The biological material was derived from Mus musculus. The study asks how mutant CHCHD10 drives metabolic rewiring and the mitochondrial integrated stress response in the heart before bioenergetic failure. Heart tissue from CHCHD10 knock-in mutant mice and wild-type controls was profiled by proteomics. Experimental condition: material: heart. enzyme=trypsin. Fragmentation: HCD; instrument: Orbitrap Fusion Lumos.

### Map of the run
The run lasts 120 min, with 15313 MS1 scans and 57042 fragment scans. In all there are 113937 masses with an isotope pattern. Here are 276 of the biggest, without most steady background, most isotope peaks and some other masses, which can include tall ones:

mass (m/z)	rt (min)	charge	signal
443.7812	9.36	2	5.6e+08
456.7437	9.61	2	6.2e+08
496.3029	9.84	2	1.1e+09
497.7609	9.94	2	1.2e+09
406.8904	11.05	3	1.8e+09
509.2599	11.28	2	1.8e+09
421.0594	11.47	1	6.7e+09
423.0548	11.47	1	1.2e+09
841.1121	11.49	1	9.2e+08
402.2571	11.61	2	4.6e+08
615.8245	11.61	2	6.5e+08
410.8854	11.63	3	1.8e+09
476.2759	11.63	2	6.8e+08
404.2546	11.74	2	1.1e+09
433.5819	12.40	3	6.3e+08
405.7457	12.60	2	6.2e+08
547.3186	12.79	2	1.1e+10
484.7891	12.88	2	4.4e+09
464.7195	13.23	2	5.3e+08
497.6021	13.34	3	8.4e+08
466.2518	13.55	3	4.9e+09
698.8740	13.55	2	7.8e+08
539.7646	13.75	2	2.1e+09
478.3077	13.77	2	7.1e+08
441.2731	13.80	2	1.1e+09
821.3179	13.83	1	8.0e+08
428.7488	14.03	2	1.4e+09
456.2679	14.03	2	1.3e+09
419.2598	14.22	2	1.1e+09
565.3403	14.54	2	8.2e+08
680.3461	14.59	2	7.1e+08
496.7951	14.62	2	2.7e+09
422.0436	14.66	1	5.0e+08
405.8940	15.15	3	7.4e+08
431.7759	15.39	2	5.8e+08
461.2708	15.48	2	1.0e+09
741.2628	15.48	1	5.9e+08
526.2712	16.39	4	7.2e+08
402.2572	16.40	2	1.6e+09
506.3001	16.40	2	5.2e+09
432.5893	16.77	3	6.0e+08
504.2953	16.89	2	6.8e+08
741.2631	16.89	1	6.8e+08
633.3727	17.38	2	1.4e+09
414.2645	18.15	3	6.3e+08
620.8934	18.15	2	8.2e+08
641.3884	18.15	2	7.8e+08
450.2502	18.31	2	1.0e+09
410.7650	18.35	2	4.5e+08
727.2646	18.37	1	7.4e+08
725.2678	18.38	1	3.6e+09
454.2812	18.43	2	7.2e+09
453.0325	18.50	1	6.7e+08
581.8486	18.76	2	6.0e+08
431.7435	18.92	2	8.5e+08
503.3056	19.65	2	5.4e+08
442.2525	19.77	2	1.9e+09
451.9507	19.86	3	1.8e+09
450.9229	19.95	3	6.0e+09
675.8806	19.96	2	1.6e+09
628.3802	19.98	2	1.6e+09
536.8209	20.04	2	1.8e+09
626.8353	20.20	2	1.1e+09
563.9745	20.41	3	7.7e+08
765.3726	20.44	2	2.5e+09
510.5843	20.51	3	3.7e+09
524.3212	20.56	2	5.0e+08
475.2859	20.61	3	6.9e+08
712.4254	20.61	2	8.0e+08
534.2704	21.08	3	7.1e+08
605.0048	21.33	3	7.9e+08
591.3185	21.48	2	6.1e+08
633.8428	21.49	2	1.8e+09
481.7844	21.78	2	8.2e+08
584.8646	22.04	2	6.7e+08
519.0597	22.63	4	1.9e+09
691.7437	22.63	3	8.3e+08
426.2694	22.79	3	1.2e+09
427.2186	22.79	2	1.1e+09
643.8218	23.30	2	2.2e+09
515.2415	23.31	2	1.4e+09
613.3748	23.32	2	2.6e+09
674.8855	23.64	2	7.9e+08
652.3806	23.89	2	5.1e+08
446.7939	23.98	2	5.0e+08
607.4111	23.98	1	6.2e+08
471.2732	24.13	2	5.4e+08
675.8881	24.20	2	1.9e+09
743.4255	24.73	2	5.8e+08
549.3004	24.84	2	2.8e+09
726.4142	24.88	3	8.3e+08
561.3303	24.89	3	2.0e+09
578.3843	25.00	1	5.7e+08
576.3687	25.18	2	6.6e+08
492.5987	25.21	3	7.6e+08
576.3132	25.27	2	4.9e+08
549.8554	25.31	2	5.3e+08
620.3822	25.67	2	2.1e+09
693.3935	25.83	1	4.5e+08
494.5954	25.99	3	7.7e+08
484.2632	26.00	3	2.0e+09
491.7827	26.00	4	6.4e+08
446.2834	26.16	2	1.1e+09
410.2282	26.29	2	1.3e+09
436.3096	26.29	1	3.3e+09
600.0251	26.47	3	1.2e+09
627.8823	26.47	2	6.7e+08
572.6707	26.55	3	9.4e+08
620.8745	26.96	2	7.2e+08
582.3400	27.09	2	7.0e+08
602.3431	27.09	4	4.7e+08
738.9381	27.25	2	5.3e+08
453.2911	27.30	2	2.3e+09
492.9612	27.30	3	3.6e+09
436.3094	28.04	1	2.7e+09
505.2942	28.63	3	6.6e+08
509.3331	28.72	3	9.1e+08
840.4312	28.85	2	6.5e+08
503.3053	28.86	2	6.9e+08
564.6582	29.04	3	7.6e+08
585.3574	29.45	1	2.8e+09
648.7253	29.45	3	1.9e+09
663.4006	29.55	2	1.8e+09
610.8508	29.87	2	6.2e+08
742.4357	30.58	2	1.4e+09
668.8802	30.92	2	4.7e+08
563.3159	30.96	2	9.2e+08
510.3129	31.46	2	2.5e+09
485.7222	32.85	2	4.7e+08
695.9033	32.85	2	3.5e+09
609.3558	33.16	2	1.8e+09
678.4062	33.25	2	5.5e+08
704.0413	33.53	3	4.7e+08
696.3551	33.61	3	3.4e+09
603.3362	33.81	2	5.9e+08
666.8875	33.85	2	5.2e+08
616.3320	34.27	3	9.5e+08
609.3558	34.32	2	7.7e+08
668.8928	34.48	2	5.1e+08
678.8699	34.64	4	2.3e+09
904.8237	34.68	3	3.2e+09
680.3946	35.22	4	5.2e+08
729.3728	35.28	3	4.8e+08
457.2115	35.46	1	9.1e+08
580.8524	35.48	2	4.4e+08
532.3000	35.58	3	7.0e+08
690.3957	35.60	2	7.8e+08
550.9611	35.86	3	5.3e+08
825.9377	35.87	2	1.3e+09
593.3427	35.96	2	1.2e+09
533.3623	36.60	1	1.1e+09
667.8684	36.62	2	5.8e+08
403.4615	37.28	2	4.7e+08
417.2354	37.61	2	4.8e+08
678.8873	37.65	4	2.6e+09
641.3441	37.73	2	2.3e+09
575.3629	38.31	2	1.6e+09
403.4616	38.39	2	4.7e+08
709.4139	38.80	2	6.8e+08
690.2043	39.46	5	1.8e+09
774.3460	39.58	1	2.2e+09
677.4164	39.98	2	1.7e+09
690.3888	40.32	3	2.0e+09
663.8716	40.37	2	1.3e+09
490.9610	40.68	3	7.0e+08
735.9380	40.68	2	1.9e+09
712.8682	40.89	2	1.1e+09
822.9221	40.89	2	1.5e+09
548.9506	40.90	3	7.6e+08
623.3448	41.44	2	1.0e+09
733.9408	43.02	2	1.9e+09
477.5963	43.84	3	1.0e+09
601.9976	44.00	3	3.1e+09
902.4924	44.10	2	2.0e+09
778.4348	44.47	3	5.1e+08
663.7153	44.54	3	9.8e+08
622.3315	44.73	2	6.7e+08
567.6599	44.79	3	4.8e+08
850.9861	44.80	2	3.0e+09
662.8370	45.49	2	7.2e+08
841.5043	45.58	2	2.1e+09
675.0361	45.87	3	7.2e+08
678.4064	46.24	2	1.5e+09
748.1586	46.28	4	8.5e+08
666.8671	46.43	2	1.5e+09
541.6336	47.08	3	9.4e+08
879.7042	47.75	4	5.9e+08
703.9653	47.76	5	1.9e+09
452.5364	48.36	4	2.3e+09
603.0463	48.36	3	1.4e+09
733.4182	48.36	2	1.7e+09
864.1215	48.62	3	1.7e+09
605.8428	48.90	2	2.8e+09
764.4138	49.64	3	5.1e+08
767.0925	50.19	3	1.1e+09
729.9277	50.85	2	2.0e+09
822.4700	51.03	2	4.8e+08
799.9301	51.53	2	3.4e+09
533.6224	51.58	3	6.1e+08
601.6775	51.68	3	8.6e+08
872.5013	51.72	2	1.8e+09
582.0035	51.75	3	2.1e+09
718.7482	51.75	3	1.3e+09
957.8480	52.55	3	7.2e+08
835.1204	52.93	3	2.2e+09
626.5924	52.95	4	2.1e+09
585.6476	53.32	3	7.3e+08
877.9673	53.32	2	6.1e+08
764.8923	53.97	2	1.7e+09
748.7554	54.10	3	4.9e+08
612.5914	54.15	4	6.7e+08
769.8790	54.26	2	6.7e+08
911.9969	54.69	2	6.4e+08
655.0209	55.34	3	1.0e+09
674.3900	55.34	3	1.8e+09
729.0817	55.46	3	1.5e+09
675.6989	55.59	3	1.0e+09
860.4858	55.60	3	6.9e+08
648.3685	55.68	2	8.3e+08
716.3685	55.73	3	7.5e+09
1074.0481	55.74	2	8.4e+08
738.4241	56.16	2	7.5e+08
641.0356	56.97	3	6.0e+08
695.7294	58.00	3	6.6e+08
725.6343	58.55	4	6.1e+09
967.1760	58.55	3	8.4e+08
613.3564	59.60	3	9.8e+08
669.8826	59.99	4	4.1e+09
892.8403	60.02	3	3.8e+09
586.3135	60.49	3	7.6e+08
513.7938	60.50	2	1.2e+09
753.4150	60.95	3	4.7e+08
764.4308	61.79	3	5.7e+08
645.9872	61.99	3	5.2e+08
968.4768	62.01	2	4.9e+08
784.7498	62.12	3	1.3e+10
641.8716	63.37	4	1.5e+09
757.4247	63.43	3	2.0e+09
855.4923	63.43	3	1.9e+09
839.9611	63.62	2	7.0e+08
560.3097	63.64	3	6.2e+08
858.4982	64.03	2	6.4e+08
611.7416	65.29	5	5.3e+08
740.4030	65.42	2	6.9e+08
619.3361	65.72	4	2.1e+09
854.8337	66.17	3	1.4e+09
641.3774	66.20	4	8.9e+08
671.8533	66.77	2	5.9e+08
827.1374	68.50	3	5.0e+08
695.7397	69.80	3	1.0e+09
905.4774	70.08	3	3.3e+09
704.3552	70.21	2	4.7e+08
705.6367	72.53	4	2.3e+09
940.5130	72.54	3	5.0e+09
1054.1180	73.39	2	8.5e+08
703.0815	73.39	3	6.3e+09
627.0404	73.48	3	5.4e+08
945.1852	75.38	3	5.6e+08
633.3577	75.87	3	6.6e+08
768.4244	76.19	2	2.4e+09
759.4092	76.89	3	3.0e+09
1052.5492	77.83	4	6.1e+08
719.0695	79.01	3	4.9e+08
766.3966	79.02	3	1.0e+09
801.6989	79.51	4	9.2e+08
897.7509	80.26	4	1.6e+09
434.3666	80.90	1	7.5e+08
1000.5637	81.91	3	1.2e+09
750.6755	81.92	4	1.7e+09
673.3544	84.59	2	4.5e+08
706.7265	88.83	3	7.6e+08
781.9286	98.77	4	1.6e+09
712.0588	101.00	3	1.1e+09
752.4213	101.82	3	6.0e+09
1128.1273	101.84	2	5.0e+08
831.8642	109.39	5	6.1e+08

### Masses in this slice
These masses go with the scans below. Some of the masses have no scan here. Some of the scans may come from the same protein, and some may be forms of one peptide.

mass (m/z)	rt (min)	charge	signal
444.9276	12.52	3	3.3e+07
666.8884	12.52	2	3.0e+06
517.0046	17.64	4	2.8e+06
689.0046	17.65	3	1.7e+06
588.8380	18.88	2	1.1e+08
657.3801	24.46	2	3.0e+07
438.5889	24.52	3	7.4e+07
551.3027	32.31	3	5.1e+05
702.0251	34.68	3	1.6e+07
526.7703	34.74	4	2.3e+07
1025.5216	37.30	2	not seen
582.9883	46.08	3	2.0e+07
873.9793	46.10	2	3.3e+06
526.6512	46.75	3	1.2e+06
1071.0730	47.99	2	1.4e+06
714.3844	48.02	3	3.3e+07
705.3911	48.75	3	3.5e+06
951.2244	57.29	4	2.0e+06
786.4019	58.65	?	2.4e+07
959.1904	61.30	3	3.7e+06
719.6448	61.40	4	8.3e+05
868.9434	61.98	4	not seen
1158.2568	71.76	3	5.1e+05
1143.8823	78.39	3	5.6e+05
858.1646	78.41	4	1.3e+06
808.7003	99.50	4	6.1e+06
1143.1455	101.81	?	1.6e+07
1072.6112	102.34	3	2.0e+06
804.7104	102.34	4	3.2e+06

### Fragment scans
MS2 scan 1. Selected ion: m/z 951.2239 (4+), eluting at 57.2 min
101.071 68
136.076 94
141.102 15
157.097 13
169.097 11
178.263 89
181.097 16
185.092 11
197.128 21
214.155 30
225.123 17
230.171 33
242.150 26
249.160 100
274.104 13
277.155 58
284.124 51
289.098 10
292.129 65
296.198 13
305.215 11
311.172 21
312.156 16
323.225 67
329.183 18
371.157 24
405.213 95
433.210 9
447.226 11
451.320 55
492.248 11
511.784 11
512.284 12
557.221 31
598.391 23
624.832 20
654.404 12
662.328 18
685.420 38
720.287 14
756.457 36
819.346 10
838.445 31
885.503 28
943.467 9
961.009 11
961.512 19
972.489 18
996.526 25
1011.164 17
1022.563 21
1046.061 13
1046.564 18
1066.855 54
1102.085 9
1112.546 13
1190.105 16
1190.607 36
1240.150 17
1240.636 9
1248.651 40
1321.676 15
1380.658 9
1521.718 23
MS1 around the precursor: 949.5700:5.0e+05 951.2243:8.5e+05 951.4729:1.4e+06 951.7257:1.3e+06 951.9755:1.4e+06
Fragment ions: y(1) +K[TMTpro] 451.320, y(2) +F 598.391, y(3) +S 685.420, y(4) +A 756.457, y(5) +E 885.503, y(6) +H 1022.563, y(6)++ 511.784, y(8) +PE 1248.651, y(8)++ 624.832, ADS internal 274.104, PAD internal 284.124, QLS-H2O internal 311.172, QLS internal 329.183, SPAD internal 371.157, YQL internal 405.213, YQLS internal 492.248, PADSGE internal 557.221, immonium Q 101.071, immonium Y 136.076, intact tag 305.215, y(6)++ isotope 512.284
Peptide candidates:
- [TMTpro]-LYQLSPADSGEYVC[Carbamidomethyl]QVAGSSHPEHEASFK[TMTpro]: 90%
From: Basement membrane-specific heparan sulfate proteoglycan core protein (Hspg2, E9PZ16)

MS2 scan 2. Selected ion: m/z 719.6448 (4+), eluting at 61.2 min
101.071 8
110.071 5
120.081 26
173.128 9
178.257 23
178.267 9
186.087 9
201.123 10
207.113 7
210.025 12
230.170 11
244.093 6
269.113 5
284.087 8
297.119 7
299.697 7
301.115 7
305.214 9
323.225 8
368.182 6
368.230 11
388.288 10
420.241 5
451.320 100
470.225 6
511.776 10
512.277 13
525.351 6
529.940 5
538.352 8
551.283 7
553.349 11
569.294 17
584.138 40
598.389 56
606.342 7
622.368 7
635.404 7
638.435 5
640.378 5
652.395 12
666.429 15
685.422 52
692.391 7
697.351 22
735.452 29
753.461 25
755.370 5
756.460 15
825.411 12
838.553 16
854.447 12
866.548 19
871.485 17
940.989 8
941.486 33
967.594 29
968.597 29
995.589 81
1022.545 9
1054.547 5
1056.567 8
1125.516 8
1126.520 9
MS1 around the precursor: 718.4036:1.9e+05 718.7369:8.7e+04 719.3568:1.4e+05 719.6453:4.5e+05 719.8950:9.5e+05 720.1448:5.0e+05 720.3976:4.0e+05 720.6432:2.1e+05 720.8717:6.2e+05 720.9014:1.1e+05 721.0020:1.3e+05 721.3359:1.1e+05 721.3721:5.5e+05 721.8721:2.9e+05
Fragment ions: y(1) +K[TMTpro] 451.320, y(2) +F 598.389, y(2)++ 299.697, y(3) +S 685.422, y(4) +A 756.460, y(5) +D 871.485, y(7) +GQ 1056.567, y(15)++ 940.989, b(5) 553.349, b(6) +I 666.429, b(7) +S 753.461, b(8) +I 866.548, b(9) +E 995.589, b(7)-H2O 735.452, b(7)-H2O++ 368.230, a(5) 525.351, a(6) 638.435, a(8) 838.553, a(9) 967.594, IS-CO internal 173.128, QG internal 186.087, IS internal 201.123, QD internal 244.093, GQD internal 301.115, PPSST internal 470.225, PPSSTV internal 569.294, immonium Q 101.071, immonium F 120.081, intact tag 305.214, a(9) isotope 968.597
Peptide candidates:
- LRSPVISIEPPSSTVQQGQDASFK[TMTpro]: 90%
From: Basement membrane-specific heparan sulfate proteoglycan core protein (Hspg2, E9PZ16)

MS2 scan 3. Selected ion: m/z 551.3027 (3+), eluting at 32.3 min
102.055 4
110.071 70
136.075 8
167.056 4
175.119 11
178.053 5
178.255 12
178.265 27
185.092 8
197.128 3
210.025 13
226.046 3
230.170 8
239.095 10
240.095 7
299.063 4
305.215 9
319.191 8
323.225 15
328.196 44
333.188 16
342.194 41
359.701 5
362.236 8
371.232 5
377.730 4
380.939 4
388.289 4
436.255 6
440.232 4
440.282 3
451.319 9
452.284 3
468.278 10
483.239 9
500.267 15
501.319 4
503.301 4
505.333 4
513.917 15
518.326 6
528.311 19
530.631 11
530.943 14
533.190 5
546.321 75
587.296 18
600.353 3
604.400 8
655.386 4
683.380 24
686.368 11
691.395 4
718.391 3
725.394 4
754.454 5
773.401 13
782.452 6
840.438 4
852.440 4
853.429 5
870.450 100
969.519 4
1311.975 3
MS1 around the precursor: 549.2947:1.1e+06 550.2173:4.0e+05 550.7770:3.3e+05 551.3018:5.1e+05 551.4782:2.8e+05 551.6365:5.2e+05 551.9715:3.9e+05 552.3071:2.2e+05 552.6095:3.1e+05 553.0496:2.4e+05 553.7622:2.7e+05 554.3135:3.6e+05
Fragment ions: y(1) +R 175.119, y(4) +PPM 500.267, y(5) +S 587.296, y(6) +V 686.368, y(7) +S 773.401, y(8) +P 870.450, y(9) +V 969.519, b(1) +[TMTpro]-G 362.236, b(3) +PS 546.321, b(4) +H 683.380, b(4)++ 342.194, b(5) +V 782.452, y(4)-NH3 483.239, y(8)-H2O 852.440, y(8)-NH3 853.429, b(3)-H2O 528.311, b(4)-H2O++ 333.188, a(3) 518.326, a(4) 655.386, a(5) 754.454, PS internal 185.092, VP internal 197.128, immonium H 110.071, intact tag 305.215
Peptide candidates:
- [TMTpro]-GPSHVPSVSPPMR: 99%
From: Basement membrane-specific heparan sulfate proteoglycan core protein (Hspg2, E9PZ16)

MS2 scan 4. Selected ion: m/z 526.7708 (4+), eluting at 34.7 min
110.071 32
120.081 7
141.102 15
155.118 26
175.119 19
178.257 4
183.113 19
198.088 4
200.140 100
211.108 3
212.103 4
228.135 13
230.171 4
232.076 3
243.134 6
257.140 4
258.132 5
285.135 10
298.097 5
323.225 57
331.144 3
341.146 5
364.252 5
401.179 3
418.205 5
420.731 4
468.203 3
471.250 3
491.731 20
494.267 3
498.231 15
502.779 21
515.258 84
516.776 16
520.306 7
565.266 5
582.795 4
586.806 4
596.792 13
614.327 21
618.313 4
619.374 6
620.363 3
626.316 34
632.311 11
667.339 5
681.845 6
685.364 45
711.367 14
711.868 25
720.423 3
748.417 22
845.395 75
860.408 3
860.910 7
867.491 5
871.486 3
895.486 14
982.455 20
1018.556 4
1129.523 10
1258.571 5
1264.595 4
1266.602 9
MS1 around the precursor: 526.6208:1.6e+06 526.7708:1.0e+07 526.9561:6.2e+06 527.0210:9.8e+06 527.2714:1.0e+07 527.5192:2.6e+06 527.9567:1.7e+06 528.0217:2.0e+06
Fragment ions: y(1) +R 175.119, y(3) +NE 418.205, y(4) +P 515.258, y(4)++ 258.132, y(5) +V 614.327, y(6) +A 685.364, y(7) +C[Carbamidomethyl] 845.395, y(8) +H 982.455, y(8)++ 491.731, y(9) +F 1129.523, y(9)++ 565.266, y(10) +E 1258.571, y(3)-NH3 401.179, y(4)-NH3 498.231, PN internal 212.103, C[Carbamidomethyl]A internal 232.076, FH-CO internal 257.140, FH internal 285.135, HC[Carbamidomethyl] internal 298.097, C[Carbamidomethyl]AV internal 331.144, PNE internal 341.146, HC[Carbamidomethyl]AV internal 468.203, immonium H 110.071, immonium F 120.081
Peptide candidates:
- [TMTpro]-NIGASVEFHC[Carbamidomethyl]AVPNER: 99%
From: Basement membrane-specific heparan sulfate proteoglycan core protein (Hspg2, E9PZ16)

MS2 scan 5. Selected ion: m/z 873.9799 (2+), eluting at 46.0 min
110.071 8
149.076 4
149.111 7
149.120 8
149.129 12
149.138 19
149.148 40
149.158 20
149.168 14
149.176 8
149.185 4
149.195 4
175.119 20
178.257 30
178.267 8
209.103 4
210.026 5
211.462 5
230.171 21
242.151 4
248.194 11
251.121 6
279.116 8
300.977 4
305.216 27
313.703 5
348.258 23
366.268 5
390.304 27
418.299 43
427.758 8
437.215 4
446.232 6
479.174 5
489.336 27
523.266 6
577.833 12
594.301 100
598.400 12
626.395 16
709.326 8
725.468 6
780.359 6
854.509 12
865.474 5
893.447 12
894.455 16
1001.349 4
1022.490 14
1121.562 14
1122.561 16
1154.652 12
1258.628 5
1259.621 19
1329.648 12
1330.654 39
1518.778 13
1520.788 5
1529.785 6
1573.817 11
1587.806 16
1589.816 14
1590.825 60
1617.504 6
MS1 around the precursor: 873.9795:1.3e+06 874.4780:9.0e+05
Fragment ions: y(1) +R 175.119, y(4) +GQY 523.266, y(5) +A 594.301, y(6) +D 709.326, y(7) +A 780.359, y(8) +L 893.447, y(9) +E 1022.490, y(10) +V 1121.562, y(11) +H 1258.628, y(12) +A 1329.648, b(1) +[TMTpro]-I 418.299, b(2) +A 489.336, b(3) +H 626.395, b(4) +V 725.468, b(5) +E 854.509, a(1) 390.304, a(3) 598.400, precursor-NH3++ 865.474, AHVE internal 437.215, immonium H 110.071, intact tag 305.216, y(10) isotope 1122.561
Peptide candidates:
- [TMTpro]-IAHVELADAGQYR: 99%
From: Basement membrane-specific heparan sulfate proteoglycan core protein (Hspg2, E9PZ16)

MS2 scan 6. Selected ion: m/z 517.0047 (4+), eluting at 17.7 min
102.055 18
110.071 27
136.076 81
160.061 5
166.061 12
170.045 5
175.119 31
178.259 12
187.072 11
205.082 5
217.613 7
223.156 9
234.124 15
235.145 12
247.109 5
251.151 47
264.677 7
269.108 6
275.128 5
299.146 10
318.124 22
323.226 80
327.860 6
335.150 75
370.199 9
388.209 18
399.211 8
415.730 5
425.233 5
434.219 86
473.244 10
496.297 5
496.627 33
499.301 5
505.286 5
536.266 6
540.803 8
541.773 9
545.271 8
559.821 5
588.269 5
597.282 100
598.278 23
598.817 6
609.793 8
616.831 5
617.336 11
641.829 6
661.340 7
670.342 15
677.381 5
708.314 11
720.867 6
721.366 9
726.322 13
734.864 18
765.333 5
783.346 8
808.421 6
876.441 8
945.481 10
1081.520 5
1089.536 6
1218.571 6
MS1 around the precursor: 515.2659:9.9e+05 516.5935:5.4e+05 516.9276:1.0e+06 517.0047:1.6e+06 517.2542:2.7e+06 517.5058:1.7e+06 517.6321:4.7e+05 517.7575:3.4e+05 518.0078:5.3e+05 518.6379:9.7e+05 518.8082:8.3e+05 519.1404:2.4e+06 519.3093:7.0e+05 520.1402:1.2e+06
Fragment ions: y(1) +R 175.119, y(2) +C[Carbamidomethyl] 335.150, y(3) +V 434.219, y(3)++ 217.613, y(4) +Y 597.282, y(4)++ 299.146, y(5) +E 726.322, y(6) +G 783.346, b(6)++ 505.286, b(7)++ +A 540.803, b(8)+++ +D 399.211, b(9)++ +S 641.829, b(10)++ +G 670.342, b(11)++ +E 734.864, y(2)-NH3 318.124, y(5)-H2O 708.314, y(6)-H2O 765.333, b(10)-H2O++ 661.340, AD internal 187.072, HM internal 269.108, HH internal 275.128, immonium E 102.055, immonium H 110.071, immonium Y 136.076
Peptide candidates:
- [TMTpro]-LHHMSVADSGEYVC[Carbamidomethyl]R: 99%
From: Basement membrane-specific heparan sulfate proteoglycan core protein (Hspg2, E9PZ16)

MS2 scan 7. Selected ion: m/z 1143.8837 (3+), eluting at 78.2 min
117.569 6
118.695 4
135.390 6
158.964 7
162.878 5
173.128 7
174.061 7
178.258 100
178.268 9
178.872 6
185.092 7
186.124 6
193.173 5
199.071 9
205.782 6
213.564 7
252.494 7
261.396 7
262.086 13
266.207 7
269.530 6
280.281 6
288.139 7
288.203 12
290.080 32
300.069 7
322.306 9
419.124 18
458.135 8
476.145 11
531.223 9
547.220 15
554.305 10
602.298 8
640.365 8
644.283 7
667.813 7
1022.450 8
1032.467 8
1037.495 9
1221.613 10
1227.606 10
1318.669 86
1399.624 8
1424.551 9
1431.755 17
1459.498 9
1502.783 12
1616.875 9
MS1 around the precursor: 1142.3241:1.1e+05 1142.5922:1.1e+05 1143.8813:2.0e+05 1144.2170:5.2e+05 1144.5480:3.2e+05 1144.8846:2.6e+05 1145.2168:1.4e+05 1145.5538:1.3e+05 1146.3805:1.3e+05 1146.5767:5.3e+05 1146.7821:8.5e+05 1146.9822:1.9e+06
Fragment ions: y(2) +LR 288.203, y(4) +HE 554.305, y(8) 1037.495, y(10) +AL 1221.613, y(11) +P 1318.669, y(12) +L 1431.755, y(13) +A 1502.783, b(2) +C[Carbamidomethyl]E 290.080, b(3) +E 419.124, b(4) +G 476.145, b(4)-H2O 458.135, a(2) 262.086, PS internal 185.092, PSMSGA internal 531.223
Peptide candidates:
- C[Carbamidomethyl]EEGVTVTTPSMSGAGSYLALPALTNMHHELR: 90%
From: Basement membrane-specific heparan sulfate proteoglycan core protein (Hspg2, E9PZ16)

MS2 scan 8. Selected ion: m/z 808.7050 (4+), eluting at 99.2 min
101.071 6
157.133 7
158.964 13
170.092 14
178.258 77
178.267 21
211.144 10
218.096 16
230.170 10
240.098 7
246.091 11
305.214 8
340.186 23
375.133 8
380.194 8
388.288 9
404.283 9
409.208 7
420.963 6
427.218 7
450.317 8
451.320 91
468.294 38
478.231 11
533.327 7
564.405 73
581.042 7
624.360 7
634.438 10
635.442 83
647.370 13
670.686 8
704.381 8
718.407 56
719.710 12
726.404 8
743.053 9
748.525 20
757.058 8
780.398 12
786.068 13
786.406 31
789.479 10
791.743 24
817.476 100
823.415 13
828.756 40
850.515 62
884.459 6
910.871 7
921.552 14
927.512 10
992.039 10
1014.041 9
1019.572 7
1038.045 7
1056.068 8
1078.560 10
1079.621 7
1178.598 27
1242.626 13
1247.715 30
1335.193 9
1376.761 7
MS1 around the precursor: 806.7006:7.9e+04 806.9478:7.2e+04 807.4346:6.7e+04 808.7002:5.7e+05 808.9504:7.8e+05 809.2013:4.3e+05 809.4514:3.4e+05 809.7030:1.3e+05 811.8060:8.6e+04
Fragment ions: y(4) 468.294, y(8) 850.515, y(9) +A 921.552, y(11) +GT 1079.621, y(13) +PA 1247.715, y(13)++ 624.360, y(14) +E 1376.761, b(1) +[TMTpro]-V 404.283, b(2) +E 533.327, b(4) +GG 647.370, b(5) +A 718.407, b(6) +V 817.476, a(6) 789.479, PLE internal 340.186, PLES internal 427.218, intact tag 305.214
Peptide candidates:
- [TMTpro]-VEGGAVPLESSVLVTIEPAGTAP[Oxidation]GVIPPVR: 35%
From: Basement membrane-specific heparan sulfate proteoglycan core protein (Hspg2, E9PZ16), if the peptide is right

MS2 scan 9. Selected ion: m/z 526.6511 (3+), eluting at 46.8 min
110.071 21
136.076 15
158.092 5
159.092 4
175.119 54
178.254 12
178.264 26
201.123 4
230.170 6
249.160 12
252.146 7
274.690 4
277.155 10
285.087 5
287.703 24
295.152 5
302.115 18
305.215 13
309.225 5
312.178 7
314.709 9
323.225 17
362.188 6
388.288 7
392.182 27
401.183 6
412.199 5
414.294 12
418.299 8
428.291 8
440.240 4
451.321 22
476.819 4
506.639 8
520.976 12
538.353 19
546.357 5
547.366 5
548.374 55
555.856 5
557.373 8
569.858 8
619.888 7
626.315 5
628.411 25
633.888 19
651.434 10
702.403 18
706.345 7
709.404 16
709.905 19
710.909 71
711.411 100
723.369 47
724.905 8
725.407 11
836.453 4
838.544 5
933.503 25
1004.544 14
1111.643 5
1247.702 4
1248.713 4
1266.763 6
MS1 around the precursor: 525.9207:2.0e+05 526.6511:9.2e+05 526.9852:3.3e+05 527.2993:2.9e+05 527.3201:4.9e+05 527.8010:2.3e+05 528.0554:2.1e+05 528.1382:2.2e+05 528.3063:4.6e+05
Fragment ions: y(1) +R 175.119, y(2) +H 312.178, y(3) +Q 440.240, y(4) +W 626.315, y(5) +P 723.369, y(5)++ 362.188, y(6) +L 836.453, y(7) +P 933.503, y(8) +A 1004.544, b(1) +[TMTpro]-L 418.299, b(2)++ +R 287.703, b(3)++ +A 323.225, b(5)++ +PL 428.291, b(6)++ +P 476.819, b(7)++ +W 569.858, b(8) +Q 1266.763, b(8)++ 633.888, y(1)-NH3 158.092, y(2)-NH3 295.152, y(5)-NH3 706.345, b(2)-NH3 557.373, b(3)-NH3 628.411, b(3)-NH3++ 314.709, b(5)-NH3 838.544, precursor-NH3+++ 520.976, PWQ internal 412.199, immonium H 110.071, immonium W 159.092, intact tag 305.215
Peptide candidates:
- [TMTpro]-LRAPLPWQHR: 99%
From: Basement membrane-specific heparan sulfate proteoglycan core protein (Hspg2, E9PZ16)

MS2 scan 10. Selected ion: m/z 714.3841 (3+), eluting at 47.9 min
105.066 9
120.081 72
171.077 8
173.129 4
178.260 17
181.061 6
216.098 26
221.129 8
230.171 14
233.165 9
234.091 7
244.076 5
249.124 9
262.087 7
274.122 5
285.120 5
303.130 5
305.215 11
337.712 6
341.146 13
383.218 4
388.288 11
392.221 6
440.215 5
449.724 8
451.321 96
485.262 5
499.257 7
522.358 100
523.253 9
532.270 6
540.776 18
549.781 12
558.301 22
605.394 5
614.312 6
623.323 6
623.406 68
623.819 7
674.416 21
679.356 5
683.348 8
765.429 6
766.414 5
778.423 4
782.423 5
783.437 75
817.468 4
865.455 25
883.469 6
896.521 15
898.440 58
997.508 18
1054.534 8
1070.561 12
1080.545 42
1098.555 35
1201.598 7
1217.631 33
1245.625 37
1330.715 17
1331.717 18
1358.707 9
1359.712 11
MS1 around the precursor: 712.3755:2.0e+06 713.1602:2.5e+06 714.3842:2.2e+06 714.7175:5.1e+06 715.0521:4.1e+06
Fragment ions: y(1) +K[TMTpro] 451.321, y(2) +A 522.358, y(3) +T 623.406, y(4) +C[Carbamidomethyl] 783.437, y(4)++ 392.221, y(5) +I 896.521, b(2) +SQ 216.098, b(3) +S 303.130, b(5) +VR 558.301, b(9) 898.440, b(9)++ 449.724, b(10) +V 997.508, b(10)++ 499.257, b(11) +T 1098.555, b(11)++ 549.781, b(12) +F 1245.625, b(13) +I 1358.707, y(3)-H2O 605.394, y(4)-H2O 765.429, y(4)-NH3 766.414, y(4)-H2O++ 383.218, b(3)-H2O 285.120, b(11)-H2O 1080.545, b(11)-H2O++ 540.776, b(12)-H2O++ 614.312, a(11) 1070.561, a(12) 1217.631, a(13) 1330.715, TF-CO internal 221.129, C[Carbamidomethyl]T-CO internal 234.091, C[Carbamidomethyl]T-H2O internal 244.076, TF internal 249.124, C[Carbamidomethyl]T internal 262.087, IC[Carbamidomethyl] internal 274.122, PGAD internal 341.146, PGADV internal 440.215, immonium F 120.081, intact tag 305.215, a(13) isotope 1331.717, b(13) isotope 1359.712
Peptide candidates:
- SQSVRPGADVTFIC[Carbamidomethyl]TAK[TMTpro]: 99%
From: Basement membrane-specific heparan sulfate proteoglycan core protein (Hspg2, E9PZ16)

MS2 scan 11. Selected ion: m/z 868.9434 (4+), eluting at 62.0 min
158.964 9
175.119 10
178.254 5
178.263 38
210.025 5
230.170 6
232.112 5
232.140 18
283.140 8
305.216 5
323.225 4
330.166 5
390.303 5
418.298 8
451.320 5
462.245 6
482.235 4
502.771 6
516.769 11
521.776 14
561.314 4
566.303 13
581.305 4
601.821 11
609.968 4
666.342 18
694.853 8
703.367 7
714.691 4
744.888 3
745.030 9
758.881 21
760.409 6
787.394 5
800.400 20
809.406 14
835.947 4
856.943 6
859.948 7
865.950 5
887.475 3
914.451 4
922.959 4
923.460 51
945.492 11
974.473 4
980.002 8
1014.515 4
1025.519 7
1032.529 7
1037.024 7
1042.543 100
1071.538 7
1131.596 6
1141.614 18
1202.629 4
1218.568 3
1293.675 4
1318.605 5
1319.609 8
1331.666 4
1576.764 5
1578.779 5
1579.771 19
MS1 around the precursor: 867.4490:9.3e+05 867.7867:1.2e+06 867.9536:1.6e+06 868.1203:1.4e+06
Fragment ions: y(1) +R 175.119, y(3) +TW 462.245, y(4) +V 561.314, y(6) +AQ 760.409, y(8) +GQ 945.492, y(9) +P 1042.543, y(9)++ 521.776, y(10) +V 1141.614, y(19)++ 1071.538, b(1) +[TMTpro]-I 418.298, b(7) 1032.529, b(7)++ 516.769, b(8) +V 1131.596, b(8)++ 566.303, b(9) +A 1202.629, b(9)++ 601.821, b(10) +E 1331.666, b(10)++ 666.342, b(11)++ +G 694.853, b(12)++ +Q 758.881, b(13)++ +T 809.406, b(14)++ +L 865.950, b(15)++ +D 923.460, b(16)++ +L 980.002, b(17)++ +N 1037.024, y(9)-NH3 1025.519, b(7)-H2O 1014.515, b(13)-H2O++ 800.400, b(14)-H2O++ 856.943, b(15)-H2O++ 914.451, a(1) 390.303, PGQ internal 283.140, TLD internal 330.166, PGQAQ internal 482.235, PGQAQV internal 581.305, intact tag 305.216
Peptide candidates:
- [TMTpro]-IESSSSHVAEGQTLDLNC[Carbamidomethyl]VVPGQAQVTWR: 99%
From: Basement membrane-specific heparan sulfate proteoglycan core protein (Hspg2, E9PZ16)

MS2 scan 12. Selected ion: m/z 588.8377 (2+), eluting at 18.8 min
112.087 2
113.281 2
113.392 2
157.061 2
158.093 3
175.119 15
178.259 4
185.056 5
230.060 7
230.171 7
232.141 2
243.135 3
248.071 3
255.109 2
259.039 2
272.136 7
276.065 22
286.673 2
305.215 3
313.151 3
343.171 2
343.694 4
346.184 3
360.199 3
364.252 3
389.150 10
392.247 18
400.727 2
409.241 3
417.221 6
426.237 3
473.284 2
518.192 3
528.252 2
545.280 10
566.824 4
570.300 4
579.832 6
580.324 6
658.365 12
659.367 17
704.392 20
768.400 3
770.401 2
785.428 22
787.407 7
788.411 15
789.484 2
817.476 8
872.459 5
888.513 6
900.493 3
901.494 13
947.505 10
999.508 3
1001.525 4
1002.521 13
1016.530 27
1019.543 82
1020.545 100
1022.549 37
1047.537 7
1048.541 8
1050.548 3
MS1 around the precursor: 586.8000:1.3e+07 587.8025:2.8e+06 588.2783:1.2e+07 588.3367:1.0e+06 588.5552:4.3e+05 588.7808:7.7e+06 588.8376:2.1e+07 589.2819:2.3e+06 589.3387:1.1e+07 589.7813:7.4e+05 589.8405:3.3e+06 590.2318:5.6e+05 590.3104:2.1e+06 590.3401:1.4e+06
Fragment ions: y(1) +R 175.119, y(3) +AN 360.199, y(4) +L 473.284, y(7) +PTN 785.428, b(1) +[TMTpro]-S 392.247, b(4) +PTN 704.392, b(5) +L 817.476, b(6) +A 888.513, y(1)-NH3 158.093, y(2)-NH3 272.136, y(3)-NH3 343.171, y(5)-NH3 570.300, y(7)-NH3 768.400, a(1) 364.252, a(5) 789.484, precursor-H2O++ 579.832, precursor-NH3++ 580.324, PTN internal 313.151, PTNL internal 426.237, immonium R-NH3 112.087, intact tag 305.215
Peptide candidates:
- [TMTpro]-SPTNLANR: 99%
From: Basement membrane-specific heparan sulfate proteoglycan core protein (Hspg2, E9PZ16)

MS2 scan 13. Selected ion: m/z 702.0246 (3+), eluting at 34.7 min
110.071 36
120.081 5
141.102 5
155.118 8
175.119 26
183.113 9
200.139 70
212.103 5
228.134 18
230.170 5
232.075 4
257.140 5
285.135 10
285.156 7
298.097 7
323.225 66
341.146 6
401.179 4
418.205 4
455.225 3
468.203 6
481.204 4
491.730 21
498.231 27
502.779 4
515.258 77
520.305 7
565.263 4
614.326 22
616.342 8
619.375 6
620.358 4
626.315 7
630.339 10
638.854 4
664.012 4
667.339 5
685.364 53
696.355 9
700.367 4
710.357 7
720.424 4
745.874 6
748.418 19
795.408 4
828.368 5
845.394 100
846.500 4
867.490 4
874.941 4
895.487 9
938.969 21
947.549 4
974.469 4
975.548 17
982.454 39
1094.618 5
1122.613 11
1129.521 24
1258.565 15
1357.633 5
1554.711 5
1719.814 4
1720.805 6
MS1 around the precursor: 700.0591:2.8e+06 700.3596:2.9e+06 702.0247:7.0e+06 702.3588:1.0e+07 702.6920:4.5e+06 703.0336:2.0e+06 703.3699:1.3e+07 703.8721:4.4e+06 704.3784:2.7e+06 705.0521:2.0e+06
The same neutral mass as scan 4, in a different charge state and at about the same time. The peaks in common include scan 4's y(5), y(6), y(7), y(8), y(8)++, y(9), y(9)++ and y(10).
Fragment ions: y(1) +R 175.119, y(3) +NE 418.205, y(4) +P 515.258, y(5) +V 614.326, y(6) +A 685.364, y(7) +C[Carbamidomethyl] 845.394, y(8) +H 982.454, y(8)++ 491.730, y(9) +F 1129.521, y(9)++ 565.263, y(10) +E 1258.565, y(11) +V 1357.633, b(6) 846.500, b(7) +E 975.548, b(8) +F 1122.613, b(9)++ +H 630.339, b(10)++ +C[Carbamidomethyl] 710.357, b(11)++ +A 745.874, b(12)++ +V 795.408, y(3)-NH3 401.179, y(4)-NH3 498.231, y(7)-NH3 828.368, y(14)-H2O 1554.711, a(7) 947.549, a(8) 1094.618, precursor-NH3+++ 696.355, PN internal 212.103, C[Carbamidomethyl]A internal 232.075, FH-CO internal 257.140, FH internal 285.135, HC[Carbamidomethyl] internal 298.097, PNE internal 341.146, HC[Carbamidomethyl]AV internal 468.203, immonium H 110.071, immonium F 120.081
Peptide candidates:
- [TMTpro]-NIGASVEFHC[Carbamidomethyl]AVPNER: 99%
From: Basement membrane-specific heparan sulfate proteoglycan core protein (Hspg2, E9PZ16)

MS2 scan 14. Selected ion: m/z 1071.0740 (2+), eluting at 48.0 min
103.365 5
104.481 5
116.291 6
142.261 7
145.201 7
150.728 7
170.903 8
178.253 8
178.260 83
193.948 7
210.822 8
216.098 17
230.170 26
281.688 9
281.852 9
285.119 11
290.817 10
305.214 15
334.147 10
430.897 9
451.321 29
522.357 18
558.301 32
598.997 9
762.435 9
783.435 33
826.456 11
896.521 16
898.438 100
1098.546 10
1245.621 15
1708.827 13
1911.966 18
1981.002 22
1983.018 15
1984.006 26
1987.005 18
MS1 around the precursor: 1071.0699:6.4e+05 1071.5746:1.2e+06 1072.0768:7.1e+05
Same neutral mass as scan 10, in a different charge state and at about the same time. Recurring here: that scan's b(5), b(9), b(11), b(12), y(1), y(2), y(4) and y(5).
Fragment ions: y(1) +K[TMTpro] 451.321, y(2) +A 522.357, y(4) +C[Carbamidomethyl]T 783.435, y(5) +I 896.521, b(2) +SQ 216.098, b(5) +SVR 558.301, b(9) 898.438, b(11) +VT 1098.546, b(12) +F 1245.621, b(3)-H2O 285.119, intact tag 305.214
Peptide candidates:
- SQSVRPGADVTFIC[Carbamidomethyl]TAK[TMTpro]: 99%
From: Basement membrane-specific heparan sulfate proteoglycan core protein (Hspg2, E9PZ16)

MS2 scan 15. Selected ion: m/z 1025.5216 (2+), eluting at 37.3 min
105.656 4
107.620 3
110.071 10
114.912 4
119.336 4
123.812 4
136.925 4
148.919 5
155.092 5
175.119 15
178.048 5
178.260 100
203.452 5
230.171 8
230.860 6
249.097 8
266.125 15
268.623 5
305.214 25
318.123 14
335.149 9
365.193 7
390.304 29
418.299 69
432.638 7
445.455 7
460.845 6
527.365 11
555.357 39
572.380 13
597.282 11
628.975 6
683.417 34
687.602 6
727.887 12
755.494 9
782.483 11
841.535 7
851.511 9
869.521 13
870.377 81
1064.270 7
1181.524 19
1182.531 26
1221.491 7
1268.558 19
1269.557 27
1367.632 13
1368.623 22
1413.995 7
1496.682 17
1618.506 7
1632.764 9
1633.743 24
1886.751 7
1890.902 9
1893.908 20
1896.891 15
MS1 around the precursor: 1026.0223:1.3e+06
Fragment ions: y(1) +R 175.119, y(2) +C[Carbamidomethyl] 335.149, y(4) +YV 597.282, y(7) +SGE 870.377, y(10) +PVD 1181.524, y(11) +S 1268.558, y(12) +V 1367.632, b(1) +[TMTpro]-L 418.299, b(2) +H 555.357, b(3) +Q 683.417, b(4) +V 782.483, b(5) +S 869.521, y(2)-NH3 318.123, b(5)-H2O 851.511, a(1) 390.304, a(2) 527.365, HQ internal 266.125, HQV internal 365.193, immonium H 110.071, intact tag 305.214, y(10) isotope 1182.531, y(11) isotope 1269.557
Peptide candidates:
- [TMTpro]-LHQVSPVDSGEYVC[Carbamidomethyl]R: 99%
From: Basement membrane-specific heparan sulfate proteoglycan core protein (Hspg2, E9PZ16)

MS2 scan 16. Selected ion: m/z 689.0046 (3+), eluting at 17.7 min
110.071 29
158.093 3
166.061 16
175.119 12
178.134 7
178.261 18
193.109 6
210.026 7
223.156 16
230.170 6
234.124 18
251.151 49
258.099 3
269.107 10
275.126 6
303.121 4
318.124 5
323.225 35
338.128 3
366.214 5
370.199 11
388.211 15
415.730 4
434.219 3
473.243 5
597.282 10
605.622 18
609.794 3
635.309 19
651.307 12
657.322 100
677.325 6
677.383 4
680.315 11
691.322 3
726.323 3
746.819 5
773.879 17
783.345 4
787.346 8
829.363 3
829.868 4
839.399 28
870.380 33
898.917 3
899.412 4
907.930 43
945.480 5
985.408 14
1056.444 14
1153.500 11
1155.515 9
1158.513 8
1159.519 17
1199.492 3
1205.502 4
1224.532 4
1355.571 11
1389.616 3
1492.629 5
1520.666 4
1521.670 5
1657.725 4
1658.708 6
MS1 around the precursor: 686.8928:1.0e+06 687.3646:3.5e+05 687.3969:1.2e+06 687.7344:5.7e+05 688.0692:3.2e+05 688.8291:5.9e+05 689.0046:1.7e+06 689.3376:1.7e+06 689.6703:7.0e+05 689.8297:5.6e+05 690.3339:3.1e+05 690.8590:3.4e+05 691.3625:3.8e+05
The same neutral mass as scan 6, in a different charge state and at about the same time. Recurring here: scan 6's y(1), y(3), y(4), y(5) and y(6).
Fragment ions: y(1) +R 175.119, y(3) +VC[Carbamidomethyl] 434.219, y(4) +Y 597.282, y(5) +E 726.323, y(6) +G 783.345, y(7) +S 870.380, y(8) +D 985.408, y(9) +A 1056.444, y(10) +V 1155.515, y(1)-NH3 158.093, y(2)-NH3 318.124, y(11)-H2O 1224.532, y(12)-H2O 1355.571, y(13)-H2O 1492.629, y(13)-H2O++ 746.819, immonium H 110.071
Peptide candidates:
- [TMTpro]-LHHMSVADSGEYVC[Carbamidomethyl]R: 99%
From: Basement membrane-specific heparan sulfate proteoglycan core protein (Hspg2, E9PZ16)

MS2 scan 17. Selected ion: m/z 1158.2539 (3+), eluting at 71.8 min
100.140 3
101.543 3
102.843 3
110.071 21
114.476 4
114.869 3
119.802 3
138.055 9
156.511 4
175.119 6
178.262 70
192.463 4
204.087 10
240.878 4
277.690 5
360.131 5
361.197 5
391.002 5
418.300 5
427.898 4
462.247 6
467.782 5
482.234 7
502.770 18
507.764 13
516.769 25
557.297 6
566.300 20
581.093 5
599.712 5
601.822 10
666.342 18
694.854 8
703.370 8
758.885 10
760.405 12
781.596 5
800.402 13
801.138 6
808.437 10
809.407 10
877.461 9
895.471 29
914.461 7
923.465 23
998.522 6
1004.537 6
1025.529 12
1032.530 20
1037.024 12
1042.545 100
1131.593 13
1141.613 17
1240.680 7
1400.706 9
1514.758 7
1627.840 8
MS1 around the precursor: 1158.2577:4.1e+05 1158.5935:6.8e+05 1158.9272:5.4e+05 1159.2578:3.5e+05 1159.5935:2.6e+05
Same neutral mass as scan 11, in a different charge state, but 10 min later. Recurring here: that scan's b(13)++, b(15)++, b(17)++, y(1), y(3), y(6), y(9) and y(10).
Fragment ions: y(1) +R 175.119, y(2) +W 361.197, y(3) +T 462.247, y(6) +AQV 760.405, y(9) +PGQ 1042.545, y(10) +V 1141.613, y(11) +V 1240.680, y(12) +C[Carbamidomethyl] 1400.706, y(13) +N 1514.758, y(14) +L 1627.840, b(1) +[TMTpro]-I 418.300, b(5) 808.437, b(6) +S 895.471, b(7) +H 1032.530, b(7)++ 516.769, b(8) +V 1131.593, b(8)++ 566.300, b(9)++ +A 601.822, b(10)++ +E 666.342, b(11)++ +G 694.854, b(12)++ +Q 758.885, b(13)++ +T 809.407, b(15)++ +LD 923.465, b(17)++ +LN 1037.024, b(6)-H2O 877.461, b(7)-H2O++ 507.764, b(8)-H2O++ 557.297, b(13)-H2O++ 800.402, b(15)-H2O++ 914.461, a(7) 1004.537, PGQAQ internal 482.234, immonium H 110.071
Peptide candidates:
- [TMTpro]-IESSSSHVAEGQTLDLNC[Carbamidomethyl]VVPGQAQVTWR: 99%
From: Basement membrane-specific heparan sulfate proteoglycan core protein (Hspg2, E9PZ16)

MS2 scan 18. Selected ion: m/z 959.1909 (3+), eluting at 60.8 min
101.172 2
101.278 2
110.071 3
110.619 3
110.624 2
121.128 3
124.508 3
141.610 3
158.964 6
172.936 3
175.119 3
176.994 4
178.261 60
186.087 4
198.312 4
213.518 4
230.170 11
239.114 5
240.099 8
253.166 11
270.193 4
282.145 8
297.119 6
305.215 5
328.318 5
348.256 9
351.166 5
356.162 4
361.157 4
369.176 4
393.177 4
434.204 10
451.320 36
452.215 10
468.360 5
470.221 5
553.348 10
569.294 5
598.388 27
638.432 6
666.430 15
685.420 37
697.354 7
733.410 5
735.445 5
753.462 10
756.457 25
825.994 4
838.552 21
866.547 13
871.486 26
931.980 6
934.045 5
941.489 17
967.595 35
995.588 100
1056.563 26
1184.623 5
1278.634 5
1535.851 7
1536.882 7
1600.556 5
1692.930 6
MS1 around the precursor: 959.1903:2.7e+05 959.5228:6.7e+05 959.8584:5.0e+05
The same neutral mass as scan 2, in a different charge state and at about the same time. The peaks in common include scan 2's b(8), b(9), y(1), y(2), y(3), y(4), y(5) and y(7).
Fragment ions: y(1) +K[TMTpro] 451.320, y(2) +F 598.388, y(3) +S 685.420, y(4) +A 756.457, y(5) +D 871.486, y(7) +GQ 1056.563, y(8) +Q 1184.623, b(2) +LR 270.193, b(5) +SPV 553.348, b(6) +I 666.430, b(7) +S 753.462, b(8) +I 866.547, b(9) +E 995.588, y(15)-H2O++ 931.980, b(2)-NH3 253.166, b(7)-H2O 735.445, a(6) 638.432, a(8) 838.552, a(9) 967.595, QG internal 186.087, PPS internal 282.145, PPSS internal 369.176, PPSST internal 470.221, PPSSTV internal 569.294, intact tag 305.215
Peptide candidates:
- LRSPVISIEPPSSTVQQGQDASFK[TMTpro]: 99%
From: Basement membrane-specific heparan sulfate proteoglycan core protein (Hspg2, E9PZ16)

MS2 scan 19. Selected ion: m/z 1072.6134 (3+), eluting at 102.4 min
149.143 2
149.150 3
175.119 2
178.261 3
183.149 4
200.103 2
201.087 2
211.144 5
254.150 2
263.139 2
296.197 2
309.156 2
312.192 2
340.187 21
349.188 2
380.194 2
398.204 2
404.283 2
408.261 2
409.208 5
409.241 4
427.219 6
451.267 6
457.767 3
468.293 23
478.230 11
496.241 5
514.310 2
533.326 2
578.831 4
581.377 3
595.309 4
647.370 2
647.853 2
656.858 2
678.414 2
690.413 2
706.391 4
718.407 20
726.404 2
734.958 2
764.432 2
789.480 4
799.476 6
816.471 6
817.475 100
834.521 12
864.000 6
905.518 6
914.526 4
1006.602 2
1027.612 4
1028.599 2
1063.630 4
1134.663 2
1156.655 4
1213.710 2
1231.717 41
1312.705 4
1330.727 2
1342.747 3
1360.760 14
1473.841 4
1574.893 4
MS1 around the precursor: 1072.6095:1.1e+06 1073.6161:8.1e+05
Fragment ions: y(1) +R 175.119, y(4) +PPV 468.293, y(5) +I 581.377, y(8) +PGV 834.521, y(10) +TA 1006.602, y(11) +G 1063.630, y(12) +A 1134.663, y(13) +P 1231.717, y(14) +E 1360.760, y(15) +I 1473.841, y(16) +T 1574.893, b(1) +[TMTpro]-V 404.283, b(2) +E 533.326, b(4) +GG 647.370, b(5) +A 718.407, b(6) +V 817.475, b(7) +P 914.526, b(8) +L 1027.612, b(9) +E 1156.655, b(11) +SS 1330.727, y(4)-NH3 451.267, y(13)-H2O 1213.710, y(14)-H2O 1342.747, b(11)-H2O 1312.705, a(5) 690.413, a(6) 789.480, PL-CO internal 183.149, PL internal 211.144, PGV internal 254.150, PLE internal 340.187, PAGTA internal 398.204, PLES internal 427.219
Peptide candidates:
- [TMTpro]-VEGGAVPLESSVLVTIEPAGTAPGVIPPVR: 99%
From: Basement membrane-specific heparan sulfate proteoglycan core protein (Hspg2, E9PZ16)

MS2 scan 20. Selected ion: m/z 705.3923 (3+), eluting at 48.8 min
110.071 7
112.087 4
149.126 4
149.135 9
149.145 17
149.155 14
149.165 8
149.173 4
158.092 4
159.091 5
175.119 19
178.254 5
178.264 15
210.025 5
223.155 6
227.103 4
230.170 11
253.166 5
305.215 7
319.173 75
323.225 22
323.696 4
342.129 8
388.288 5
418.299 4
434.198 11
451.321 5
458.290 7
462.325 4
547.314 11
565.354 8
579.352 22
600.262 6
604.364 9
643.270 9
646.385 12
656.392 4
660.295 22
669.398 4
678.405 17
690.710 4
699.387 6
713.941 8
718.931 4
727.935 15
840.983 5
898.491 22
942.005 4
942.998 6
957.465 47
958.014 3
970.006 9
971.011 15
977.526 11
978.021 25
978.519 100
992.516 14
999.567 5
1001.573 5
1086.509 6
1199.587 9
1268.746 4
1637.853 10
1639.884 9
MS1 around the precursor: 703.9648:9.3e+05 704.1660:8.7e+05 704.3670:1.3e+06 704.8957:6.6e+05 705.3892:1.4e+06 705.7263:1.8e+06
Fragment ions: y(1) +R 175.119, y(3) +SG 319.173, y(4) +D 434.198, y(6) +PE 660.295, y(9) +PTV 957.465, y(10) +E 1086.509, y(11) +L 1199.587, b(2) +[TMTpro]-NQ 547.314, b(3) +V 646.385, b(5)++ +LR 458.290, b(7)++ +LE 579.352, b(9)++ +PT 678.405, b(10)++ +V 727.935, b(12)++ +PE 840.983, b(13)++ +D 898.491, b(14)++ +S 942.005, y(1)-NH3 158.092, y(6)-NH3 643.270, b(9)-H2O++ 669.398, b(10)-H2O++ 718.931, precursor-H2O+++ 699.387, EP internal 227.103, PED internal 342.129, immonium R-NH3 112.087, intact tag 305.215
Peptide candidates:
- [TMTpro]-NQVLRLEPTVPEDSGR: 99%
From: Basement membrane-specific heparan sulfate proteoglycan core protein (Hspg2, E9PZ16)

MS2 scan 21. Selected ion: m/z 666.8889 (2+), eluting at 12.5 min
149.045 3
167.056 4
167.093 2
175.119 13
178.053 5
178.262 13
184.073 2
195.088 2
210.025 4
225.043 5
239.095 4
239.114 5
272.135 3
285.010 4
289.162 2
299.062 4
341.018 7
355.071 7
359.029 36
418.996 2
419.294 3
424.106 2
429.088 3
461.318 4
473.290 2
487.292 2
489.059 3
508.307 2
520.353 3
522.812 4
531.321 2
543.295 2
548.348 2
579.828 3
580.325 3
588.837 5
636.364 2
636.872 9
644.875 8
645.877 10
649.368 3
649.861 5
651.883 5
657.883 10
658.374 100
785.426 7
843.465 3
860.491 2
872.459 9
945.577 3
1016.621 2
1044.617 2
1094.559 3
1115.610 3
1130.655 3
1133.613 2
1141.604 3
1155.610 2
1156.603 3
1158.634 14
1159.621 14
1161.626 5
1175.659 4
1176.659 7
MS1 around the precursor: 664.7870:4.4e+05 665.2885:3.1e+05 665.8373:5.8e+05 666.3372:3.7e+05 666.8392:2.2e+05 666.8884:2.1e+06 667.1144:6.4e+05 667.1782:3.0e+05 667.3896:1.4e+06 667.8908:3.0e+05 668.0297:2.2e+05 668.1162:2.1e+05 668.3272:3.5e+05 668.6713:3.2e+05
Against scan 12, the neutral mass is about 156.10 Da heavier. Recurring here: that scan's y(1) and y(7). Moved by the same mass: scan 12's b(1) to 548.348 (b(2) here), b(4) to 860.491 (b(5) here), b(6) to 1044.617 (b(7) here).
Fragment ions: y(1) +R 175.119, y(2) +N 289.162, y(7) 785.426, y(8) +S 872.459, b(1) +[TMTpro]-R 461.318, b(2) +S 548.348, b(5) +PTN 860.491, b(6)++ +L 487.292, b(7) +A 1044.617, b(7)++ 522.812, b(8)++ +N 579.828, y(2)-NH3 272.135, b(2)-NH3 531.321, b(5)-NH3 843.465, a(2) 520.353, a(7) 1016.621, precursor-H2O++ 657.883, precursor-NH3++ 658.374, b(8)++ isotope 580.325
Peptide candidates:
- [TMTpro]-RSPTNLANR: 99%
From: Basement membrane-specific heparan sulfate proteoglycan core protein (Hspg2, E9PZ16)

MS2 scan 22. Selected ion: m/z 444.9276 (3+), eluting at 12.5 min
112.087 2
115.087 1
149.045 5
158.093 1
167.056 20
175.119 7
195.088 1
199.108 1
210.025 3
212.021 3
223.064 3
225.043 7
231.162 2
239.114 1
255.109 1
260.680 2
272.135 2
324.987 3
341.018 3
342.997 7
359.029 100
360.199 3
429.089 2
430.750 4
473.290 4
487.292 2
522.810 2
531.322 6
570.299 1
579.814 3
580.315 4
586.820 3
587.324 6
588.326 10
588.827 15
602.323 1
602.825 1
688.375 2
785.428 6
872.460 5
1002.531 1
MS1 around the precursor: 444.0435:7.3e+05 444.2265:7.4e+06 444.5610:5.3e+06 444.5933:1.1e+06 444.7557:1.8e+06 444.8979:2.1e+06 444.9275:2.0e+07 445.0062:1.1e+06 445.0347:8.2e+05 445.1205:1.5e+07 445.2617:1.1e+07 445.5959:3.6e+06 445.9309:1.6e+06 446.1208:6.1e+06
The same neutral mass as scan 21, in a different charge state and at about the same time. The peaks in common include that scan's b(6)++, b(7)++, y(1), y(7) and y(8).
Fragment ions: y(1) +R 175.119, y(3) +AN 360.199, y(5) +NL 587.324, y(6) +T 688.375, y(7) +P 785.428, y(8) +S 872.460, b(1)++ +[TMTpro]-R 231.162, b(5)++ 430.750, b(6)++ +L 487.292, b(7)++ +A 522.810, y(1)-NH3 158.093, y(2)-NH3 272.135, y(5)-NH3 570.299, b(2)-NH3 531.322, immonium R-NH3 112.087
Peptide candidates:
- [TMTpro]-RSPTNLANR: 99%
From: Basement membrane-specific heparan sulfate proteoglycan core protein (Hspg2, E9PZ16)

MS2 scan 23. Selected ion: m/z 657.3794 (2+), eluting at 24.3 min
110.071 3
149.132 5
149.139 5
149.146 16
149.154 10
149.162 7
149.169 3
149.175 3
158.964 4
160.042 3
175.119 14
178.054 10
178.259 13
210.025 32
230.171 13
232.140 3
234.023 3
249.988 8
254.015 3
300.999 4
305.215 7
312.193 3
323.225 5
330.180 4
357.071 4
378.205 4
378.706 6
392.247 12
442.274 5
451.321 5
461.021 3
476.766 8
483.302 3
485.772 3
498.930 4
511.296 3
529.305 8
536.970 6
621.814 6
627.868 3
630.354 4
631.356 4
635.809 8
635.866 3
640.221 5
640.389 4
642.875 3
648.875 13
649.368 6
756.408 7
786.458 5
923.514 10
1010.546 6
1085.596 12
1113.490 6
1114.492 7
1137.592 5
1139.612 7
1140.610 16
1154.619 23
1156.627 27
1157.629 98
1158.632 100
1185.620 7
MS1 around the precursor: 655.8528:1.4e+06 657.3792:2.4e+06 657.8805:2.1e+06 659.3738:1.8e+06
Fragment ions: y(1) +R 175.119, y(2) +G 232.140, b(1) +[TMTpro]-S 392.247, b(2) +H 529.305, b(4)++ +EP 378.205, b(2)-H2O 511.296, a(3) 630.354, immonium H 110.071, intact tag 305.215
Peptide candidates:
- [TMTpro]-SHEPLTLGR: 90%
From: Basement membrane-specific heparan sulfate proteoglycan core protein (Hspg2, E9PZ16)

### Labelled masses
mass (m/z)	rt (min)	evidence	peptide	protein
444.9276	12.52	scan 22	[TMTpro]-RSPTNLANR	Hspg2
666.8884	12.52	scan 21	[TMTpro]-RSPTNLANR	Hspg2
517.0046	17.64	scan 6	[TMTpro]-LHHMSVADSGEYVC[Carbamidomethyl]R	Hspg2
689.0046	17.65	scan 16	[TMTpro]-LHHMSVADSGEYVC[Carbamidomethyl]R	Hspg2
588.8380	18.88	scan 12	[TMTpro]-SPTNLANR	Hspg2
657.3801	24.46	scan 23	[TMTpro]-SHEPLTLGR	Hspg2
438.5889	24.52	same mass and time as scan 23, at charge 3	[TMTpro]-SHEPLTLGR	Hspg2
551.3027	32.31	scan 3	[TMTpro]-GPSHVPSVSPPMR	Hspg2
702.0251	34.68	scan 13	[TMTpro]-NIGASVEFHC[Carbamidomethyl]AVPNER	Hspg2
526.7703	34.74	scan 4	[TMTpro]-NIGASVEFHC[Carbamidomethyl]AVPNER	Hspg2
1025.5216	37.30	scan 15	[TMTpro]-LHQVSPVDSGEYVC[Carbamidomethyl]R	Hspg2
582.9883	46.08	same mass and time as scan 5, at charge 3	[TMTpro]-IAHVELADAGQYR	Hspg2
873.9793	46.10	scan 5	[TMTpro]-IAHVELADAGQYR	Hspg2
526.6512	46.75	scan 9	[TMTpro]-LRAPLPWQHR	Hspg2
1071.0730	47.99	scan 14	SQSVRPGADVTFIC[Carbamidomethyl]TAK[TMTpro]	Hspg2
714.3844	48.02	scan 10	SQSVRPGADVTFIC[Carbamidomethyl]TAK[TMTpro]	Hspg2
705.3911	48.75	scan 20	[TMTpro]-NQVLRLEPTVPEDSGR	Hspg2
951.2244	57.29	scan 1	[TMTpro]-LYQLSPADSGEYVC[Carbamidomethyl]QVAGSSHPEHEASFK[TMTpro]	Hspg2
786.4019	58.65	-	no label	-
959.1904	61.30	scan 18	LRSPVISIEPPSSTVQQGQDASFK[TMTpro]	Hspg2
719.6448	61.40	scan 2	LRSPVISIEPPSSTVQQGQDASFK[TMTpro]	Hspg2
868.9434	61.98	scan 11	[TMTpro]-IESSSSHVAEGQTLDLNC[Carbamidomethyl]VVPGQAQVTWR	Hspg2
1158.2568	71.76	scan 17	[TMTpro]-IESSSSHVAEGQTLDLNC[Carbamidomethyl]VVPGQAQVTWR	Hspg2
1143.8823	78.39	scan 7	C[Carbamidomethyl]EEGVTVTTPSMSGAGSYLALPALTNMHHELR	Hspg2
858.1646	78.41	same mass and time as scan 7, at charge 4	C[Carbamidomethyl]EEGVTVTTPSMSGAGSYLALPALTNMHHELR	Hspg2
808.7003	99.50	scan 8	[TMTpro]-VEGGAVPLESSVLVTIEPAGTAP[Oxidation]GVIPPVR (only a guess)	Hspg2, if the peptide is right
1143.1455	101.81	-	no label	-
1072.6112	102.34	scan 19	[TMTpro]-VEGGAVPLESSVLVTIEPAGTAPGVIPPVR	Hspg2
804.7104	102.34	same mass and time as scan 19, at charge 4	[TMTpro]-VEGGAVPLESSVLVTIEPAGTAPGVIPPVR	Hspg2

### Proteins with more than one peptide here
- Scans 1, 2, 3, 4, 5, 6, 7, 9, 10, 11, 12, 13, 14, 15, 16, 17, 18, 19, 20, 21, 22 and 23: 16 peptides of Basement membrane-specific heparan sulfate proteoglycan core protein (Hspg2, E9PZ16). These scans cover residues 1779-1795, 2155-2183, 2394-2438, 2619-2631, 2681-2695, 2975-3003, 3016-3039, 3244-3253, 3343-3358, 3408-3423, 3538-3550, 3704-3712, 3914-3945 and 3997-4005 of its 4383 residues. Scan 8 may belong here too.